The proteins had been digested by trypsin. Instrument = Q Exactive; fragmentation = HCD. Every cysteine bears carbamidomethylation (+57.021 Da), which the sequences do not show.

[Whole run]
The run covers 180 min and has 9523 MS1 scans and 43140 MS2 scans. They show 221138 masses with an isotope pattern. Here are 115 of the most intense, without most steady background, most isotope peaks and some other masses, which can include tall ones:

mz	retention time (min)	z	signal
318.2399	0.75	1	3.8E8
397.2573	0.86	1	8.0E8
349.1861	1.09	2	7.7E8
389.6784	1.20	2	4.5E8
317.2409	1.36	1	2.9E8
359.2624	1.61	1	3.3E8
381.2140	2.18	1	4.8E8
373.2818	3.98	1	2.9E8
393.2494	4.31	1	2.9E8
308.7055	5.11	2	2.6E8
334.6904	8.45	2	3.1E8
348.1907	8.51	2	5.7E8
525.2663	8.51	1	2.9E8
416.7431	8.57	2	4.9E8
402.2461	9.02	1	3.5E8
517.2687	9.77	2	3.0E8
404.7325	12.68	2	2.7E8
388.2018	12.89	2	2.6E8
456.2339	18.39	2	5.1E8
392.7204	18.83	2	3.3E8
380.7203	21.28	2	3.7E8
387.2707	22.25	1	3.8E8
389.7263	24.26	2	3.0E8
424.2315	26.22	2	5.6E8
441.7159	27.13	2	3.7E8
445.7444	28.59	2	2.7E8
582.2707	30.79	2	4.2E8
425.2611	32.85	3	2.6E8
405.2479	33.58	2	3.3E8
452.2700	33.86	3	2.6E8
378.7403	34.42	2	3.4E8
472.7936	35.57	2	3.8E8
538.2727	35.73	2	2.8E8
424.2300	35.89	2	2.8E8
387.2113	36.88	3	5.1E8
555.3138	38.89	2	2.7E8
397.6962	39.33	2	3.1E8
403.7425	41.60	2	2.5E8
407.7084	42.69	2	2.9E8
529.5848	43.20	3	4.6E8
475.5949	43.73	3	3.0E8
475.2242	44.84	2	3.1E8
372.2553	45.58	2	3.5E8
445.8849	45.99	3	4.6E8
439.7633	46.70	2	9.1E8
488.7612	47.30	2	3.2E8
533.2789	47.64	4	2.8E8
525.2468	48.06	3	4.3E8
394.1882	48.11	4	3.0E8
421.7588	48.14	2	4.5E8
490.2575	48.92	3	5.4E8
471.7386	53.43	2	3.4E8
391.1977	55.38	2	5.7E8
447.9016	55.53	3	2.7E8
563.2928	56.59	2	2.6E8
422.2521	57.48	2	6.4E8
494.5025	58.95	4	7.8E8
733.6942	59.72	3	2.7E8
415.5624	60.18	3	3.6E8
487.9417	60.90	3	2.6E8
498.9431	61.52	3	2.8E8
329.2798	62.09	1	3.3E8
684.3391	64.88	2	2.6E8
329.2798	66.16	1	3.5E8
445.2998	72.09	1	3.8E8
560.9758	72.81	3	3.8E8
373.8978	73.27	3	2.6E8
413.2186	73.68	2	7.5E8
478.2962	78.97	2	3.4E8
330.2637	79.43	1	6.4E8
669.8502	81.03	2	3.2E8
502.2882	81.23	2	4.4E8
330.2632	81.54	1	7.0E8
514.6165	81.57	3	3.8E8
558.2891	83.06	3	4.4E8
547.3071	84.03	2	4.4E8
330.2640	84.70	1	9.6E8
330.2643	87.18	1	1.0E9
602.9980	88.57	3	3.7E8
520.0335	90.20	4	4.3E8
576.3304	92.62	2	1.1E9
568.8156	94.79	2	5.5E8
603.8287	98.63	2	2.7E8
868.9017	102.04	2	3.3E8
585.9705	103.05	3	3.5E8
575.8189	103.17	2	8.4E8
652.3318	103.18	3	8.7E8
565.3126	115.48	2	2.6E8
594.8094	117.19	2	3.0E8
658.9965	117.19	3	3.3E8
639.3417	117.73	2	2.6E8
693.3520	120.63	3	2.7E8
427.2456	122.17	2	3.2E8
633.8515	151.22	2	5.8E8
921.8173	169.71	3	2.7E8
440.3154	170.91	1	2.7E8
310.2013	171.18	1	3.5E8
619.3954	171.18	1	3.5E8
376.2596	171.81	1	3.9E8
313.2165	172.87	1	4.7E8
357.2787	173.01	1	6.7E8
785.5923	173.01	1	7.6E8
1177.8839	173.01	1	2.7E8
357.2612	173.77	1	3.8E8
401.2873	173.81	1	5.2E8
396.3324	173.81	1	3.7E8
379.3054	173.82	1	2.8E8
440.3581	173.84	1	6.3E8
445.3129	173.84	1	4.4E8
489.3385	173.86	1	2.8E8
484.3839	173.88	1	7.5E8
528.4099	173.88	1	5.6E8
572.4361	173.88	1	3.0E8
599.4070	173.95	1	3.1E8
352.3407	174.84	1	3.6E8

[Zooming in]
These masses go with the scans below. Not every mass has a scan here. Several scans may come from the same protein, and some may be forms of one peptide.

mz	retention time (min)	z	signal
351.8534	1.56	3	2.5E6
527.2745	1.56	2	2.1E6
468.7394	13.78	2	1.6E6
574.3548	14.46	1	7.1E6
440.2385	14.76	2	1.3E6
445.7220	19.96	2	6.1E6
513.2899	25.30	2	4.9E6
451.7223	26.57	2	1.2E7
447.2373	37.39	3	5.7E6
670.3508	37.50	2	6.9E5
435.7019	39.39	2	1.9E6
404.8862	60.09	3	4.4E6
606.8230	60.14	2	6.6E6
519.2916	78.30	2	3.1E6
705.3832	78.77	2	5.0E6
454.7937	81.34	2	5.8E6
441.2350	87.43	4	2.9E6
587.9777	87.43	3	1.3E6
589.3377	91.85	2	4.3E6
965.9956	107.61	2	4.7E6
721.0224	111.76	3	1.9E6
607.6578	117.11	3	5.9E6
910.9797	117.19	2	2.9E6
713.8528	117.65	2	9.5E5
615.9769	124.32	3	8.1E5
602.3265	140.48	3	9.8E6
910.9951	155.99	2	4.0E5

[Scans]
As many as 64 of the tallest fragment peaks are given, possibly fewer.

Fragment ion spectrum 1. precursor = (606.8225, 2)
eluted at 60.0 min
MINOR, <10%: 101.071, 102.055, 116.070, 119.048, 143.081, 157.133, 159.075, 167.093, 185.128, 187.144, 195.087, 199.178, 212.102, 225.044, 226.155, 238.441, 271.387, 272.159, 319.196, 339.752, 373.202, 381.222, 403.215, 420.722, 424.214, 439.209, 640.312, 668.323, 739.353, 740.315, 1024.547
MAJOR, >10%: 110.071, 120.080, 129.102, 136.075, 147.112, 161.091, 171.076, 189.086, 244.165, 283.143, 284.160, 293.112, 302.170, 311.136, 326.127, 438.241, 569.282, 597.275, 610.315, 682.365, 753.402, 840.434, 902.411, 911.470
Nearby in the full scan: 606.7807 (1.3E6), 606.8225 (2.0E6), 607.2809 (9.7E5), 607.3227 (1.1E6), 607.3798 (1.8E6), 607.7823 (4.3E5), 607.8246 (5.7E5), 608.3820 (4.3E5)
Labelled peaks: 110.071: imm. H, 129.102: y1-H2O, 147.112: y1, 157.133: internal LA-CO, 159.075: internal AS, 161.091: a2, 167.093: internal GH-CO, 171.076: b2-H2O, 185.128: internal LA, 189.086: b2, 195.087: internal GH, 226.155: y2-H2O, 244.165: y2, 272.159: internal LAS, 284.160: b3-H2O, 302.170: b3, 326.127: internal MGH, 373.202: b4, 381.222: y3, 420.722: y8++, 438.241: y4, 439.209: internal LMGH, 569.282: y5, 682.365: y6, 753.402: y7, 840.434: y8, 911.470: y9, 1024.547: y10
Assignment: STLASALMGHPK [very high]

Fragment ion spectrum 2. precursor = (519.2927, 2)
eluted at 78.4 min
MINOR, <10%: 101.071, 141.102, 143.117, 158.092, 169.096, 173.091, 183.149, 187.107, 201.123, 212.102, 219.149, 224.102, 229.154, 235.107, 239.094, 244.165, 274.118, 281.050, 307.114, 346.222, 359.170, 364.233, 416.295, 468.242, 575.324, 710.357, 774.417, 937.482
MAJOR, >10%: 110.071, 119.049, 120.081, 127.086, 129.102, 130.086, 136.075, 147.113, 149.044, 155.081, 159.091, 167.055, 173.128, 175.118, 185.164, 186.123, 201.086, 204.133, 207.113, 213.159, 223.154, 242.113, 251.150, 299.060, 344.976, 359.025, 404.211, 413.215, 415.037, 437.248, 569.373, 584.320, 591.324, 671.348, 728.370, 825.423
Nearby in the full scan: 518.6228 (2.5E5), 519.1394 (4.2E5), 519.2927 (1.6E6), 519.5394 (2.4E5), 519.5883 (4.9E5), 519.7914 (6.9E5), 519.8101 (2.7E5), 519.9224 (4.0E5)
Labelled peaks: 120.081: imm. F, 127.086: internal PG-CO, 136.075: imm. Y, 155.081: internal PG, 158.092: y1-NH3, 175.118: y1, 185.164: a2, 207.113: internal SF-CO, 213.159: b2, 224.102: internal PGS-H2O, 235.107: internal SF, 242.113: internal PGS, 404.211: y7-H2O++, 413.215: y7++, 437.248: y3, 584.320: y4, 671.348: y5, 710.357: y6-H2O, 728.370: y6, 825.423: y7
Assignment: VLPGSFYVR [high]

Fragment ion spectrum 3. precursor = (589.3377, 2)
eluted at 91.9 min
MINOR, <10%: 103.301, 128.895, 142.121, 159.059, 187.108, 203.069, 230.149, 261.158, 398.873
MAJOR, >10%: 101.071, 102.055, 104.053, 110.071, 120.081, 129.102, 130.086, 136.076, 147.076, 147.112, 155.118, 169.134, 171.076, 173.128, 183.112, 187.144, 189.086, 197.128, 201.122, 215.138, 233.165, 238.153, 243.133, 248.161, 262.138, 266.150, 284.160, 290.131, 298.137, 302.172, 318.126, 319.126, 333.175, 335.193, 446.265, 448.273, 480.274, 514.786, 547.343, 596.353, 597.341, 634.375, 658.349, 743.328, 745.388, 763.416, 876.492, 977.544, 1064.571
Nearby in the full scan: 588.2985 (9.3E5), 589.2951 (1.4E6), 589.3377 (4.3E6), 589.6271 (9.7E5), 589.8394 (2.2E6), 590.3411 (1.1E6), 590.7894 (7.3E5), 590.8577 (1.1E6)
Labelled peaks: 102.055: imm. E, 129.102: y1-H2O, 130.086: y1-NH3, 147.112: y1, 171.076: internal ST-H2O, 173.128: a2, 183.112: b2-H2O, 187.108: internal SV, 187.144: internal TL-CO, 189.086: internal ST, 197.128: internal TL-H2O, 201.122: b2, 215.138: internal TL, 230.149: y2-H2O, 243.133: internal LE, 248.161: y2, 284.160: b3-H2O, 302.172: b3, 335.193: y3, 448.273: y4, 480.274: y9-H2O++, 547.343: y5, 634.375: y6, 763.416: y7, 876.492: y8, 977.544: y9, 1064.571: y10
Assignment: LSTLESVLSTK [very high]

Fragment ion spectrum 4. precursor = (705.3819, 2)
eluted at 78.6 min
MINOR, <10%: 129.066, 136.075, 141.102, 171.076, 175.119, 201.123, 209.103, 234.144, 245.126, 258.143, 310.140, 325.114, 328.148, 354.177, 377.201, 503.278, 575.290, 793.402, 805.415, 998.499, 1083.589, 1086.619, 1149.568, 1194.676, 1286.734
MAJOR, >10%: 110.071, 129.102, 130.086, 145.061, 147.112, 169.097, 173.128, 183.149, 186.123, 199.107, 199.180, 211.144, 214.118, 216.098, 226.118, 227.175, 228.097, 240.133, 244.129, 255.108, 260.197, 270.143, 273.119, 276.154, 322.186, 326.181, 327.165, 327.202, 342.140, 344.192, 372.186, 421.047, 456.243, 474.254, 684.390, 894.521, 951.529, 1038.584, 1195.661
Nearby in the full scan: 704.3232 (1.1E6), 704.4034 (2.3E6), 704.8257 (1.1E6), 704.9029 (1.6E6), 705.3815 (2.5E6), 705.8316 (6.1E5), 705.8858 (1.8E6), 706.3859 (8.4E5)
Labelled peaks: 129.066: internal GA, 129.102: y1-H2O, 130.086: y1-NH3, 145.061: b2, 147.112: y1, 183.149: internal PI-CO, 199.107: internal PT, 211.144: internal PI, 216.098: b3, 226.118: internal GVS-H2O, 244.129: internal GVS, 245.126: a4, 255.108: b4-H2O, 258.143: y2-H2O, 273.119: b4, 276.154: y2, 310.140: internal PTE-H2O, 328.148: internal PTE, 344.192: a5, 354.177: b5-H2O, 372.186: b5, 377.201: y3, 456.243: y4-H2O, 474.254: y4, 684.390: y6, 805.415: b10-H2O, 894.521: y8, 1038.584: y10, 1194.676: y12
Assignment: SGAGVSGPIPLPTEK [very high]

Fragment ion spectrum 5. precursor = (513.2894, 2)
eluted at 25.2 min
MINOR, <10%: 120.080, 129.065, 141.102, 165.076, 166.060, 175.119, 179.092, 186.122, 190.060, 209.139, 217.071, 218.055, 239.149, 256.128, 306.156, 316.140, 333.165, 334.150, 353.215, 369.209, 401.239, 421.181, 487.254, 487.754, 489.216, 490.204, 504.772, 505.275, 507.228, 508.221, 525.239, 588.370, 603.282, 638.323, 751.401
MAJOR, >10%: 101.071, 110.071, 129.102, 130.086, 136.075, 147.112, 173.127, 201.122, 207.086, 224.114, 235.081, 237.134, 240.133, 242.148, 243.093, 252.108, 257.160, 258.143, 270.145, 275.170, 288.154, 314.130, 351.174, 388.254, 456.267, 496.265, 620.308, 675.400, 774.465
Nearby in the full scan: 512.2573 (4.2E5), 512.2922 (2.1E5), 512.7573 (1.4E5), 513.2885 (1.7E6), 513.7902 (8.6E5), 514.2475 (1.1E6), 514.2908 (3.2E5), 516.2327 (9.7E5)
Labelled peaks: 101.071: imm. Q, 110.071: imm. H, 129.102: y1-H2O, 130.086: y1-NH3, 147.112: y1, 173.127: internal SI-CO, 201.122: internal SI, 209.139: internal HV-CO, 224.114: a2, 235.081: b2-NH3, 237.134: internal HV, 242.148: internal LQ, 252.108: b2, 257.160: y2-H2O, 258.143: y2-NH3, 270.145: internal SSI-H2O, 275.170: y2, 288.154: internal SSI, 333.165: b3-H2O, 334.150: b3-NH3, 351.174: b3, 388.254: y3, 401.239: internal SSIL, 421.181: b4-NH3, 456.267: y8++, 504.772: p-NH3++, 505.275: p-NH3++ M+1, 507.228: b5-H2O, 525.239: b5, 588.370: y5, 620.308: b6-H2O, 638.323: b6, 675.400: y6, 751.401: b7, 774.465: y7
Assignment: NHVSSILQK [very high]

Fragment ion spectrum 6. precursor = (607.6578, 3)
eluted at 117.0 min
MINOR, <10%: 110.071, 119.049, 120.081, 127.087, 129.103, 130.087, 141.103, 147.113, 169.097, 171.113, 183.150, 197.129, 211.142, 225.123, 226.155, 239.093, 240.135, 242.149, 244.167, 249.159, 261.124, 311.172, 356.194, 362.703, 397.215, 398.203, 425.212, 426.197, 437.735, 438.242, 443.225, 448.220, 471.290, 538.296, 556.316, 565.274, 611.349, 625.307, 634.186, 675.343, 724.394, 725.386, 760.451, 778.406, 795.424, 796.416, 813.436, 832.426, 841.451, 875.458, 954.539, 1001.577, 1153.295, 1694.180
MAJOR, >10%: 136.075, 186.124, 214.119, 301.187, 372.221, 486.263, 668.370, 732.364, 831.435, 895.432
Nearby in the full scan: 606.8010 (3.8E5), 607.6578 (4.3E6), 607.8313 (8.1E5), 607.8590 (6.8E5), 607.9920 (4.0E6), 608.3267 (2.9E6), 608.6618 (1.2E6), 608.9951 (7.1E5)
Labelled peaks: 129.103: y1-H2O, 130.087: y1-NH3, 136.075: imm. Y, 147.113: y1, 171.113: b2, 226.155: y2-H2O, 242.149: b3, 244.167: y2, 301.187: y3, 356.194: b4, 372.221: y4, 425.212: b5-H2O, 426.197: b5-NH3, 443.225: b5, 448.220: y9++, 471.290: y5, 538.296: b6-H2O, 556.316: b6, 611.349: y7-CH4SO, 668.370: y8-CH4SO, 675.343: y7, 724.394: b8-H2O, 725.386: b8-NH3, 732.364: y8, 795.424: b9-H2O, 796.416: b9-NH3, 813.436: b9, 831.435: y9-CH4SO, 895.432: y9
Assignment: LGANSLVSAIYGGM[+15.9949]VAGPK [very high]

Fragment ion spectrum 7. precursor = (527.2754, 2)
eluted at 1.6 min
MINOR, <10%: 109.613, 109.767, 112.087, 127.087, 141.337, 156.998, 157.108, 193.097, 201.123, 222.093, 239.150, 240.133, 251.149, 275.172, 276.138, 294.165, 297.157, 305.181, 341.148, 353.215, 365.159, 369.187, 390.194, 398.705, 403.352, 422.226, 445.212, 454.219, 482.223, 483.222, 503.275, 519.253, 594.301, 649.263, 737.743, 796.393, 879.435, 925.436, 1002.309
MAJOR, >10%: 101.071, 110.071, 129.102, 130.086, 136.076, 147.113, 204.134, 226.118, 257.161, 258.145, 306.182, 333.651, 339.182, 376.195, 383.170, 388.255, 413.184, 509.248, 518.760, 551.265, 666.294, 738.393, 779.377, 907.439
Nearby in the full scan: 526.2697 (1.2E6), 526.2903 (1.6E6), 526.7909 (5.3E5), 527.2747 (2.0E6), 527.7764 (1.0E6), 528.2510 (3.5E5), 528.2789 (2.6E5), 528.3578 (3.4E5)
Labelled peaks: 101.071: imm. Q, 110.071: imm. H, 112.087: imm. R-NH3, 129.102: y1-H2O, 130.086: y1-NH3, 147.113: y1, 257.161: y2-H2O, 258.145: y2-NH3, 275.172: y2, 276.138: b4++, 294.165: b2, 333.651: b5++, 388.255: y3, 390.194: b6++, 422.226: b3, 445.212: b7-H2O++, 454.219: b7++, 503.275: y4, 518.760: p-NH3++, 551.265: b4, 649.263: b5-NH3, 666.294: b5, 779.377: b6, 879.435: y7-H2O, 907.439: b7
Assignment: RHQEDIQK [very high]

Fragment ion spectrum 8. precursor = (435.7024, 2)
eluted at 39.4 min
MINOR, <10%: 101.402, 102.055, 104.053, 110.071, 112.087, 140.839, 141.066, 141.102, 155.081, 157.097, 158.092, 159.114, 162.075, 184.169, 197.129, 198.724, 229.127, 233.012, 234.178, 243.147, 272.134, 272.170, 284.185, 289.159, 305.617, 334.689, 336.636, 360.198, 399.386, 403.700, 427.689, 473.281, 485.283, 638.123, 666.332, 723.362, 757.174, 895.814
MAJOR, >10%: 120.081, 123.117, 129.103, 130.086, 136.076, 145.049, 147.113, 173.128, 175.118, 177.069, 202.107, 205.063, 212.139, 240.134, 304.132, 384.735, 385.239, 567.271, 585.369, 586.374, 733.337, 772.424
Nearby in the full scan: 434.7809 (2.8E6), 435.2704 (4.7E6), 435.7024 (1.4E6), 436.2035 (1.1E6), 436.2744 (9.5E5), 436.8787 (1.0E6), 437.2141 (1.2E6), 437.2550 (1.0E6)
Labelled peaks: 104.053: imm. M, 112.087: imm. R-NH3, 120.081: imm. F, 141.066: b2-CH4SO, 158.092: y1-NH3, 175.118: y1, 177.069: a2, 205.063: b2, 240.134: b3-CH4SO, 272.134: y2-NH3, 289.159: y2, 304.132: b3, 403.700: p-CH4SO++, 567.271: y4, 666.332: y5, 723.362: y6
Assignment: M[+15.9949]GVMFNR [very high]

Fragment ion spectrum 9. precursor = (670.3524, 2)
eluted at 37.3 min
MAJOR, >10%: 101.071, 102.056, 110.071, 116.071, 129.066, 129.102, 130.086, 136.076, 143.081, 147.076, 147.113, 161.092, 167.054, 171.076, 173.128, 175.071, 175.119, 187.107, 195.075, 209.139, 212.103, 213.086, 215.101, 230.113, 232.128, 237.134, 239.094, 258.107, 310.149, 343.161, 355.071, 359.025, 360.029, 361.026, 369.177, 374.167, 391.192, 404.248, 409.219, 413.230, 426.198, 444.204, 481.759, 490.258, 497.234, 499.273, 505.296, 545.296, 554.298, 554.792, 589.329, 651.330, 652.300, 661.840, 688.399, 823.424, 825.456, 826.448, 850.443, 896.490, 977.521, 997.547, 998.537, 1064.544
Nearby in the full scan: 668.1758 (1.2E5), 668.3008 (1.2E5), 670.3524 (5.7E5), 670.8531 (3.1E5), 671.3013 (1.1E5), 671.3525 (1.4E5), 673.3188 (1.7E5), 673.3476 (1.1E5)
Labelled peaks: 101.071: imm. Q, 110.071: imm. H, 175.119: y1, 187.107: a2, 209.139: internal HV-CO, 212.103: internal QT-H2O, 215.101: b2, 230.113: internal QT, 237.134: internal HV, 310.149: internal TAH, 343.161: b3, 374.167: y3-NH3, 391.192: y3, 409.219: internal TAHV, 413.230: y7++, 426.198: b4-H2O, 444.204: b4, 490.258: y4, 497.234: b5-H2O, 499.273: y9++, 554.298: y10-H2O++, 554.792: y10-NH3++, 589.329: y5, 652.300: b6, 661.840: p-NH3++, 688.399: y6, 825.456: y7, 850.443: b8, 896.490: y8, 997.547: y9
Assignment: DVQTAHVVVTDR [very high]

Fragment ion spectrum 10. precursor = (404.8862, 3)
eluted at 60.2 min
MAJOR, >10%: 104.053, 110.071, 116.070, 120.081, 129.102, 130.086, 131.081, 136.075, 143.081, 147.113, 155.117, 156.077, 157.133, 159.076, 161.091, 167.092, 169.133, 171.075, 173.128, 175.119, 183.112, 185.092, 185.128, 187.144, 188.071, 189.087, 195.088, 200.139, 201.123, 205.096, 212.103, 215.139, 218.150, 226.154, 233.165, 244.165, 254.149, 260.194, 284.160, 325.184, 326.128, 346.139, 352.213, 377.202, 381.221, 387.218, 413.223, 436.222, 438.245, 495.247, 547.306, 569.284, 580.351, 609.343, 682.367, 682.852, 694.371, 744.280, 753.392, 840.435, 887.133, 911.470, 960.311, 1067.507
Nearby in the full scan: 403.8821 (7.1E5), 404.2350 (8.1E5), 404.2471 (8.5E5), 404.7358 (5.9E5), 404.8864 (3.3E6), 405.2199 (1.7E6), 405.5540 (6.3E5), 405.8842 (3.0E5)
The same neutral mass as scan 1, in a different charge state and at about the same time. Shared peaks include that scan's y2, y3, y4, y5, y6, y7, y8 and y9.
Labelled peaks: 104.053: imm. M, 110.071: imm. H, 129.102: y1-H2O, 130.086: y1-NH3, 147.113: y1, 161.091: a2, 171.075: b2-H2O, 189.087: b2, 226.154: y2-H2O, 244.165: y2, 284.160: b3-H2O, 326.128: internal MGH, 377.202: y7++, 381.221: y3, 438.245: y4, 569.284: y5, 682.367: y6, 753.392: y7, 840.435: y8, 911.470: y9
Assignment: STLASALMGHPK [very high]

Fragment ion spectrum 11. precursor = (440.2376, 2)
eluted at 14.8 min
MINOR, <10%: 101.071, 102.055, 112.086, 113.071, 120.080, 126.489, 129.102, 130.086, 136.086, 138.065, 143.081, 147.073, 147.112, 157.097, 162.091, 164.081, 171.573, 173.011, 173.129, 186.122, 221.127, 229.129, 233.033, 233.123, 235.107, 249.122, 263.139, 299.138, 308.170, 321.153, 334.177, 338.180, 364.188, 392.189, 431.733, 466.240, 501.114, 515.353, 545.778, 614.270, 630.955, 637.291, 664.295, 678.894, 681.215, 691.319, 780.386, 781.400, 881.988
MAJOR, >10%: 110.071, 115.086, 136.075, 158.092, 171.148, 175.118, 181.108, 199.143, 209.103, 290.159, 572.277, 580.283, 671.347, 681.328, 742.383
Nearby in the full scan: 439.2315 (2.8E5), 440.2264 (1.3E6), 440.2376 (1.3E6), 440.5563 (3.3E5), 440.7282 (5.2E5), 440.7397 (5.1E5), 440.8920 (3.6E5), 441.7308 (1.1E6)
Labelled peaks: 101.071: imm. Q, 112.086: imm. R-NH3, 136.075: imm. Y, 158.092: y1-NH3, 171.148: a2, 175.118: y1, 199.143: b2, 321.153: y2-NH3, 338.180: y2, 466.240: y3, 580.283: y4, 664.295: y5-NH3, 681.328: y5, 780.386: y6
Assignment: VVTNQYR [very high]

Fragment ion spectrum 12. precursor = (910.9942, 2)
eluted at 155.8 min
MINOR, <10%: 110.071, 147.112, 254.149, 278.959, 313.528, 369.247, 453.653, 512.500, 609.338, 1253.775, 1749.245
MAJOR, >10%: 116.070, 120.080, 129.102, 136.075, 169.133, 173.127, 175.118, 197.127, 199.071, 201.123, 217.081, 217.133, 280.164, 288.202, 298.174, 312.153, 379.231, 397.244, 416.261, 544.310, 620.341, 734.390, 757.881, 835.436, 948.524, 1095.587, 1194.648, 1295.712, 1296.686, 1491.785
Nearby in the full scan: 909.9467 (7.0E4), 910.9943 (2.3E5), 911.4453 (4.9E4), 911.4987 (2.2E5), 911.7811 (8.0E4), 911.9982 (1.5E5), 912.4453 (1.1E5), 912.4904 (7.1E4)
Labelled peaks: 120.080: imm. F, 169.133: internal PV-CO, 173.127: internal SI-CO, 175.118: y1, 197.127: internal PV, 199.071: b2-H2O, 201.123: internal SI, 217.081: b2, 280.164: internal SIP-H2O, 288.202: y2, 298.174: internal SIP, 312.153: b3-H2O, 397.244: internal SIPV, 416.261: y3, 544.310: internal PVTVF, 620.341: y5, 734.390: y6, 835.436: y7, 948.524: y8, 1095.587: y9, 1194.648: y10, 1295.712: y11
Assignment: ESIPVTVFLTNGFQIR [very high]

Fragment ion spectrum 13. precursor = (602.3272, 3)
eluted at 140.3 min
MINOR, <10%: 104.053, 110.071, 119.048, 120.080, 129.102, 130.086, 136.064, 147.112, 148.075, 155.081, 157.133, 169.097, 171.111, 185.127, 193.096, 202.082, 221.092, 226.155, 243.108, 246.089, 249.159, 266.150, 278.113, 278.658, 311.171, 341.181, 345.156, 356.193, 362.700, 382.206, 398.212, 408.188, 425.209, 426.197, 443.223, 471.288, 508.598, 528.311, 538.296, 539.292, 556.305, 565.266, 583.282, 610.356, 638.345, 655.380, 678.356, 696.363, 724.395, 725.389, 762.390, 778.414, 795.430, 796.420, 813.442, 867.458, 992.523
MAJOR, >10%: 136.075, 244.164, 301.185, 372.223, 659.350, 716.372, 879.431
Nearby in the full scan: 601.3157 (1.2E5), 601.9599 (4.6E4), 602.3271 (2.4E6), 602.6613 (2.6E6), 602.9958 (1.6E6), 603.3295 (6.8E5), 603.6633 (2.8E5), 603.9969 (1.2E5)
Relative to scan 6, this peptide measures about 15.99 Da lighter. The peaks in common include that scan's b5, b6, b9, y1, y2, y3, y4 and y5. Shifted by that mass: scan 6's y7 to 659.350, y8 to 716.372, y9 to 879.431.
Labelled peaks: 104.053: imm. M, 129.102: y1-H2O, 130.086: y1-NH3, 136.075: imm. Y, 147.112: y1, 155.081: internal GP, 157.133: internal AI-CO, 171.111: b2, 185.127: internal AI, 193.096: internal YG-CO, 202.082: internal NS, 221.092: internal YG, 226.155: y2-H2O, 243.108: internal GAN, 244.164: y2, 246.089: internal GGM, 278.113: internal YGG, 301.185: y3, 345.156: internal GGMV, 356.193: b4, 372.223: y4, 425.209: b5-H2O, 426.197: b5-NH3, 443.223: b5, 471.288: y5, 528.311: a6, 538.296: b6-H2O, 556.305: b6, 638.345: b7-NH3, 655.380: b7, 659.350: y7, 716.372: y8, 724.395: b8-H2O, 725.389: y15++, 795.430: b9-H2O, 796.420: b9-NH3, 813.442: b9, 879.431: y9, 992.523: y10
Assignment: LGANSLVSAIYGGMVAGPK [very high]

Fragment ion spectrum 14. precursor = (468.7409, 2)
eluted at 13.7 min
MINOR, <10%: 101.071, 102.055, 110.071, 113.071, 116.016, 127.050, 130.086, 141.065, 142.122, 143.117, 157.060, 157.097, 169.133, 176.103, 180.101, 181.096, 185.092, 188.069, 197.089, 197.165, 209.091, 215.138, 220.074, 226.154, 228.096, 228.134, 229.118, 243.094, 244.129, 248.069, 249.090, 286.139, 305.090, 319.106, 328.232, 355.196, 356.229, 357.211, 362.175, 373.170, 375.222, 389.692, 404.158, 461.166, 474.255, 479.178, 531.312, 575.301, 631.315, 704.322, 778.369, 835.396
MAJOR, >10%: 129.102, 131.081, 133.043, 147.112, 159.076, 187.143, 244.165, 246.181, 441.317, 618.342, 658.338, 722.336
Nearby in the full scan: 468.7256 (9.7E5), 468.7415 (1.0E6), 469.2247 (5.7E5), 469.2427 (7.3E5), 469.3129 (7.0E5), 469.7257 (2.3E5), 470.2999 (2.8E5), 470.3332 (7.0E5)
Labelled peaks: 102.055: imm. E, 129.102: y1-H2O, 130.086: y1-NH3, 147.112: y1, 187.143: a2, 215.138: b2, 226.154: y2-H2O, 229.118: y4-NH3++, 244.165: y2, 249.090: internal M[+15.9949]T, 355.196: y3-H2O, 362.175: b3, 474.255: y4, 479.178: internal M[+15.9949]TTE, 575.301: y5, 658.338: y6-CH4SO, 704.322: y6-H2O, 722.336: y6
Assignment: TIM[+15.9949]TTEPK [very high]

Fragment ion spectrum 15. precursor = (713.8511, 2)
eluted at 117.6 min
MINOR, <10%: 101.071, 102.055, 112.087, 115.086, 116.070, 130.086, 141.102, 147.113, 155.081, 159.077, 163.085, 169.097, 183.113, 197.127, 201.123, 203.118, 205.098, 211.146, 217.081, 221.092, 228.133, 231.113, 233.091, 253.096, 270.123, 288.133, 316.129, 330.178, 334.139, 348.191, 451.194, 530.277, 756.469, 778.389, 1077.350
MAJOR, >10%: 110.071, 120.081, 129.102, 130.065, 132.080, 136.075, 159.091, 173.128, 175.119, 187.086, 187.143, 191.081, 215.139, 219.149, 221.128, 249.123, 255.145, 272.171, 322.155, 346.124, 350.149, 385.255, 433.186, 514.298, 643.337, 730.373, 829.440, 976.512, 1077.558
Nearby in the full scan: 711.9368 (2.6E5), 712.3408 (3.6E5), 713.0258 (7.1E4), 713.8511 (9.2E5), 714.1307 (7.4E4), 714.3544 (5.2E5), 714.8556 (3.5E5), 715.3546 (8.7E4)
Labelled peaks: 102.055: imm. E, 112.087: imm. R-NH3, 120.081: imm. F, 136.075: imm. Y, 159.091: imm. W, 175.119: y1, 211.146: internal LP, 217.081: internal SE, 221.128: internal TF-CO, 231.113: internal TF-H2O, 249.123: internal TF, 255.145: y2-NH3, 270.123: internal WT-H2O, 272.171: y2, 288.133: internal WT, 322.155: a2, 330.178: internal TFV-H2O, 346.124: internal SEE, 348.191: internal TFV, 350.149: b2, 385.255: y3, 433.186: b3-H2O, 451.194: b3, 514.298: y4, 530.277: y9-H2O++, 643.337: y5, 730.373: y6, 829.440: y7, 976.512: y8, 1077.558: y9
Assignment: YWTFVSEELPR [very high]

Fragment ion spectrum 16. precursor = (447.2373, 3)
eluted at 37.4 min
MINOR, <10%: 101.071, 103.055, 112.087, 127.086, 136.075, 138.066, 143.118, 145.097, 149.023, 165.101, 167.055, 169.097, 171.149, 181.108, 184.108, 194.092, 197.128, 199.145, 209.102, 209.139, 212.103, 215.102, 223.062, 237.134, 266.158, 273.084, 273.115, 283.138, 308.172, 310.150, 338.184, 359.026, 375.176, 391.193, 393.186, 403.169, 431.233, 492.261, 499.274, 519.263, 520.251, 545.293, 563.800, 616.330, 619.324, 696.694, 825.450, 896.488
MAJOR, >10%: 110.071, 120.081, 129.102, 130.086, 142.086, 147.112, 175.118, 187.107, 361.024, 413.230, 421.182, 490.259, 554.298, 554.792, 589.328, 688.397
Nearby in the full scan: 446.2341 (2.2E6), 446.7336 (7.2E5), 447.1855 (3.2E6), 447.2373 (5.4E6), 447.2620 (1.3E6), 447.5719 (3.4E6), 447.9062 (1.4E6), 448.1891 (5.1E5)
Same neutral mass as scan 9, in a different charge state and at about the same time. Recurring here: that scan's y3, y4, y5, y6, y7, y7++, y8 and y9++.
Labelled peaks: 101.071: imm. Q, 110.071: imm. H, 112.087: imm. R-NH3, 171.149: internal VV-CO, 175.118: y1, 181.108: internal AH-CO, 187.107: a2, 199.145: internal VV, 209.102: internal AH, 209.139: internal HV-CO, 215.102: b2, 237.134: internal HV, 273.115: y2-NH3, 308.172: internal AHV, 310.150: internal TAH, 391.193: y3, 413.230: y7++, 490.259: y4, 499.274: y9++, 554.298: y10-H2O++, 554.792: y10-NH3++, 589.328: y5, 688.397: y6, 825.450: y7, 896.488: y8
Assignment: DVQTAHVVVTDR [very high]

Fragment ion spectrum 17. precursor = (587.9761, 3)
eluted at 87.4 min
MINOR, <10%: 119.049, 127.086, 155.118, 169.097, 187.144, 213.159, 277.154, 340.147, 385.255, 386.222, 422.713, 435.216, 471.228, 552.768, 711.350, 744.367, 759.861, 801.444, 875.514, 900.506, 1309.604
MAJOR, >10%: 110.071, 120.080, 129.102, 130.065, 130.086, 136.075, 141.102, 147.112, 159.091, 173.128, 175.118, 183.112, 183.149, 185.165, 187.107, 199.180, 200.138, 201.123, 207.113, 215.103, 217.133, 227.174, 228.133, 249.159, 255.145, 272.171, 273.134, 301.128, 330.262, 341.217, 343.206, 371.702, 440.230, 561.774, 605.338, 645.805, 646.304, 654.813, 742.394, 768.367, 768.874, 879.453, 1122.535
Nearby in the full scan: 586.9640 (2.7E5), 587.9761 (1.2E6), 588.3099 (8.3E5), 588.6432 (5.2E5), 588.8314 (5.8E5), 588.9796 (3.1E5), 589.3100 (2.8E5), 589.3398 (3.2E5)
Labelled peaks: 110.071: imm. H, 136.075: imm. Y, 159.091: imm. W, 175.118: y1, 199.180: a2, 200.138: internal IN-CO, 227.174: b2, 228.133: internal IN, 249.159: internal YI-CO, 255.145: y2-NH3, 272.171: y2, 277.154: internal YI, 341.217: b3, 371.702: y6++, 385.255: y3, 440.230: y7++, 552.768: y10-H2O++, 561.774: y10++, 605.338: y5, 645.805: y11-H2O++, 646.304: y11-NH3++, 654.813: y11++, 711.350: y12++, 742.394: y6, 759.861: y13-NH3++, 768.367: y13++, 768.874: y13++ M+1, 879.453: y7, 1122.535: y10
Assignment: IINIWGADHHGYIPR [very high]

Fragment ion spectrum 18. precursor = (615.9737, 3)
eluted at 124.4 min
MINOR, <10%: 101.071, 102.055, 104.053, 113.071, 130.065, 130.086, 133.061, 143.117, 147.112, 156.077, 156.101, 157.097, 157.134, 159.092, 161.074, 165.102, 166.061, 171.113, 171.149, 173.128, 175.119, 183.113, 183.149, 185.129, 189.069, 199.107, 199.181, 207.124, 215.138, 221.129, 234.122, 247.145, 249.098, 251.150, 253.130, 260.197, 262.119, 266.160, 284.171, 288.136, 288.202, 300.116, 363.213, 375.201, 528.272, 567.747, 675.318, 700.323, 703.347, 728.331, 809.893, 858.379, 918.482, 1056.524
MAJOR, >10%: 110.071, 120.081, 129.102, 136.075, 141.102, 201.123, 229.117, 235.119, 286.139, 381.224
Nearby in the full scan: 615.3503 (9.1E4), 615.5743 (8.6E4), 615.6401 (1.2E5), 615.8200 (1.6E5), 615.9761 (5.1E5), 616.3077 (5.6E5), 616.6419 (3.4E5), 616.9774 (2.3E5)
Labelled peaks: 101.071: imm. Q, 104.053: imm. M, 110.071: imm. H, 120.081: imm. F, 129.102: y1-H2O, 130.086: y1-NH3, 136.075: imm. Y, 143.117: internal IG-CO, 147.112: y1, 161.074: internal GM-CO, 171.113: internal IG, 189.069: internal GM, 201.123: a2, 207.124: internal PH-CO, 229.117: b2, 234.122: internal FN-CO, 235.119: internal PH, 247.145: internal VF, 262.119: internal FN, 266.160: y2-H2O, 284.171: y2, 286.139: b3, 288.136: internal GMV, 363.213: y3-H2O, 375.201: internal VFQ, 381.224: y3, 528.272: y8++, 918.482: y7
Assignment: DIGMVFQHFNLYPHK [very high]

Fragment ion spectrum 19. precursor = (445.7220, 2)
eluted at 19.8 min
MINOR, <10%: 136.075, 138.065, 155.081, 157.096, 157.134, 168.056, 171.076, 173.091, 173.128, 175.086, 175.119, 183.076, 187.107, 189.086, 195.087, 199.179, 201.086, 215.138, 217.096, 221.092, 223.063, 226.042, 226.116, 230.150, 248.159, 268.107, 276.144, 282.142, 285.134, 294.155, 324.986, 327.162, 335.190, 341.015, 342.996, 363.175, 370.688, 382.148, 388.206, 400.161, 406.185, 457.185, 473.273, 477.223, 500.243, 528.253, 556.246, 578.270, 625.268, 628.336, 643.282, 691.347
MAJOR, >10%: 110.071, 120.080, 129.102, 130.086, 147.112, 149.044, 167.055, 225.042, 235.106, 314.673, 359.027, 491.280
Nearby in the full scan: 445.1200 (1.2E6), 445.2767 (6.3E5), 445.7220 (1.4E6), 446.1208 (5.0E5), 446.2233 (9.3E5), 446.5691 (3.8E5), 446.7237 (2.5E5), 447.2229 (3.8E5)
Labelled peaks: 110.071: imm. H, 120.080: imm. F, 129.102: y1-H2O, 130.086: y1-NH3, 147.112: y1, 157.096: internal GV, 171.076: internal ST-H2O, 187.107: internal VS, 189.086: internal ST, 195.087: internal HG, 230.150: y2-H2O, 235.106: a2, 248.159: y2, 285.134: internal FH, 294.155: internal HGV, 314.673: y6++, 335.190: y3, 382.148: b3-H2O, 388.206: y7++, 400.161: b3, 457.185: b4, 473.273: y5-H2O, 491.280: y5, 528.253: a5, 556.246: b5, 625.268: b6-H2O, 628.336: y6, 643.282: b6
Assignment: DFHGVSTK [very high]

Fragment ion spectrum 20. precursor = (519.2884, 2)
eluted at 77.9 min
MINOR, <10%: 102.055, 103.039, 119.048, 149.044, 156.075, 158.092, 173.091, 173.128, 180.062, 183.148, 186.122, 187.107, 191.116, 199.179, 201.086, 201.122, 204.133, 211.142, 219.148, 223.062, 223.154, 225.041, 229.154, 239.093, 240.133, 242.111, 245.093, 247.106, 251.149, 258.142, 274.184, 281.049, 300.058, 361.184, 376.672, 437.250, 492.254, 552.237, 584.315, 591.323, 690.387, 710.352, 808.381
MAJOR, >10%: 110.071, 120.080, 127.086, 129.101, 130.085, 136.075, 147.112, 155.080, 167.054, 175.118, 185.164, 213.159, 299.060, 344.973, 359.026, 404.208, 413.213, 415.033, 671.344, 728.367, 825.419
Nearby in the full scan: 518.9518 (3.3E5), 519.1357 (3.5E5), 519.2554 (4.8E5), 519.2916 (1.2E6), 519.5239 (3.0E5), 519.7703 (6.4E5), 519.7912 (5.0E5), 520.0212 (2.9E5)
The same precursor as scan 2. Recurring here: that scan's b2, y1, y3, y4, y5, y6, y7 and y7++.
Labelled peaks: 120.080: imm. F, 127.086: internal PG-CO, 136.075: imm. Y, 155.080: internal PG, 158.092: y1-NH3, 175.118: y1, 183.148: internal LP-CO, 185.164: a2, 211.142: internal LP, 213.159: b2, 242.111: internal PGS, 274.184: y2, 404.208: y7-H2O++, 413.213: y7++, 437.250: y3, 552.237: internal PGSFY, 584.315: y4, 671.344: y5, 710.352: y6-H2O, 728.367: y6, 825.419: y7
Assignment: VLPGSFYVR [very high]

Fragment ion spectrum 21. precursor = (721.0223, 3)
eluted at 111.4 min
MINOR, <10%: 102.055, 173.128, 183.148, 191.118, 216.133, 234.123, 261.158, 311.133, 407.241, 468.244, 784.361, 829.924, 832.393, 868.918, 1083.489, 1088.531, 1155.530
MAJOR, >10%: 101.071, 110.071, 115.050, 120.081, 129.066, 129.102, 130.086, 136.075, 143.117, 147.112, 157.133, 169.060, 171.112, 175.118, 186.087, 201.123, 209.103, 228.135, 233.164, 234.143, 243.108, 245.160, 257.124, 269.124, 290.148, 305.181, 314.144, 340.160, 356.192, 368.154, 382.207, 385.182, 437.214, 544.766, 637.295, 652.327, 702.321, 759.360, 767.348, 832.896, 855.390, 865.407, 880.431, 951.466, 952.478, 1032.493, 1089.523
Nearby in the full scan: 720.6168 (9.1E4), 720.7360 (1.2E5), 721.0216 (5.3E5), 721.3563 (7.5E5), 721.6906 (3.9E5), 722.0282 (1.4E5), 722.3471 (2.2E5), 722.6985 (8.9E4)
Labelled peaks: 101.071: imm. Q, 102.055: imm. E, 110.071: imm. H, 115.050: internal GG, 120.081: imm. F, 129.102: y1-H2O, 130.086: y1-NH3, 136.075: imm. Y, 143.117: a2, 147.112: y1, 171.112: b2, 186.087: internal GQ, 209.103: internal HA, 216.133: y2-H2O, 228.135: b3, 233.164: internal FI-CO, 234.143: y2, 243.108: internal GGQ, 257.124: internal GQA, 261.158: internal FI, 290.148: internal AAF, 305.181: y3, 314.144: internal GGQA, 356.192: b4, 437.214: internal HALD, 468.244: y4, 544.766: y10++, 652.327: y6, 702.321: y13++, 767.348: y7, 832.393: y15++, 832.896: y15++ M+1, 880.431: y8, 951.466: y9, 1088.531: y10
Assignment: IGGQAAFIDAEHALDPSYASK [very high]

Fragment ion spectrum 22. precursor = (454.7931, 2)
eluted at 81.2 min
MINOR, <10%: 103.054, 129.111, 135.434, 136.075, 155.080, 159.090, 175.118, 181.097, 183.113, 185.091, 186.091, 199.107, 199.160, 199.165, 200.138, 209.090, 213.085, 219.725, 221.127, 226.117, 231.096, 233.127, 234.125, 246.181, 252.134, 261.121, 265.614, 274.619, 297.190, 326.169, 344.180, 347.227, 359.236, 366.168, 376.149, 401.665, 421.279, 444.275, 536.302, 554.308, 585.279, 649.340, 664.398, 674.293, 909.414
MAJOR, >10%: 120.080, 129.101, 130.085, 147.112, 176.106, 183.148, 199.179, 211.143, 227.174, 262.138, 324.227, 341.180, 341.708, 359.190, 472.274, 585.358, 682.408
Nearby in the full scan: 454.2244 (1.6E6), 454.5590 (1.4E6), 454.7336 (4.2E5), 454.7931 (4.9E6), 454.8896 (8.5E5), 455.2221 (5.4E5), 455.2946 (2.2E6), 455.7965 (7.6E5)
Labelled peaks: 129.101: y1-H2O, 130.085: y1-NH3, 147.112: y1, 183.148: internal LP-CO, 185.091: internal PD-CO, 199.179: a2, 211.143: internal LP, 213.085: internal PD, 227.174: b2, 262.138: y2, 324.227: b3, 326.169: internal LPD, 341.180: y3-H2O, 341.708: y6++, 359.190: y3, 421.279: internal PILP, 472.274: y4, 536.302: internal PILPD, 585.358: y5, 664.398: y6-H2O, 682.408: y6
Assignment: ILPILPDK [very high]

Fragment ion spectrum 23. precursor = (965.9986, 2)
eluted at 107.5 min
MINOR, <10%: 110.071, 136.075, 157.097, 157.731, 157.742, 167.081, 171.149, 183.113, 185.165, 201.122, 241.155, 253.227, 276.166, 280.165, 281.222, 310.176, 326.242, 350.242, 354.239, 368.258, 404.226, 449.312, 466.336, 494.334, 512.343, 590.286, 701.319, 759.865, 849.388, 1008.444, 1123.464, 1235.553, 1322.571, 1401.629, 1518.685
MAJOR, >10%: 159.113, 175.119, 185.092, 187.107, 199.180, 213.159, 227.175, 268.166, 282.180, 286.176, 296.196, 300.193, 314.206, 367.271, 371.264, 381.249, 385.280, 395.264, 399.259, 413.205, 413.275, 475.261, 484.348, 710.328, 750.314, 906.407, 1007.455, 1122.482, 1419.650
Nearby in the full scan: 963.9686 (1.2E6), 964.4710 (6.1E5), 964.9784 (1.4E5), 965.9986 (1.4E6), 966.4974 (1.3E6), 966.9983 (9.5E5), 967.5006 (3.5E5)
Labelled peaks: 157.097: internal GV, 159.113: internal SV-CO, 167.081: internal PS-H2O, 175.119: y1, 183.113: internal IS-H2O, 185.092: internal PS, 187.107: internal SV, 199.180: a2, 201.122: internal IS, 227.175: b2, 268.166: internal SVV-H2O, 276.166: y2, 282.180: internal ISV-H2O, 286.176: internal SVV, 296.196: b3-H2O, 300.193: internal ISV, 314.206: b3, 385.280: a4, 395.264: b4-H2O, 399.259: internal ISVV, 404.226: y3, 413.205: internal PSLD, 413.275: b4, 475.261: y4, 484.348: a5, 494.334: b5-H2O, 512.343: b5, 590.286: y5, 701.319: y13-H2O++, 710.328: y13++, 750.314: y6, 759.865: y14++, 849.388: y7, 906.407: y8, 1007.455: y9, 1122.482: y10, 1401.629: y13-H2O, 1419.650: y13
Assignment: LISVVPSLDTGVCDAQTR [very high]

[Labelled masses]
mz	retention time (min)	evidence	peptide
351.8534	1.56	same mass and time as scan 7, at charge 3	RHQEDIQK
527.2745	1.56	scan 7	RHQEDIQK
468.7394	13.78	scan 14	TIM[+15.9949]TTEPK
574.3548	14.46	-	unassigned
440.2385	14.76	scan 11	VVTNQYR
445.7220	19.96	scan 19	DFHGVSTK
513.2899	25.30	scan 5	NHVSSILQK
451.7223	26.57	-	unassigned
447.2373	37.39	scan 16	DVQTAHVVVTDR
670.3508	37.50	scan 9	DVQTAHVVVTDR
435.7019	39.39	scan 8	M[+15.9949]GVMFNR
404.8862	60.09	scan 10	STLASALMGHPK
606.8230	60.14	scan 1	STLASALMGHPK
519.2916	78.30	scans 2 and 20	VLPGSFYVR
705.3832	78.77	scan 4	SGAGVSGPIPLPTEK
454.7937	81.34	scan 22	ILPILPDK
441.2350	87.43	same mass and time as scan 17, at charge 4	IINIWGADHHGYIPR
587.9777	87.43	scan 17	IINIWGADHHGYIPR
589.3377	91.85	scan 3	LSTLESVLSTK
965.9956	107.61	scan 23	LISVVPSLDTGVCDAQTR
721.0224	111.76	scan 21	IGGQAAFIDAEHALDPSYASK
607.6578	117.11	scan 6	LGANSLVSAIYGGM[+15.9949]VAGPK
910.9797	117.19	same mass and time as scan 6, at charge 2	LGANSLVSAIYGGM[+15.9949]VAGPK
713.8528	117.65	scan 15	YWTFVSEELPR
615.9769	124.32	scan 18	DIGMVFQHFNLYPHK
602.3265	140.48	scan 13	LGANSLVSAIYGGMVAGPK
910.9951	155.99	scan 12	ESIPVTVFLTNGFQIR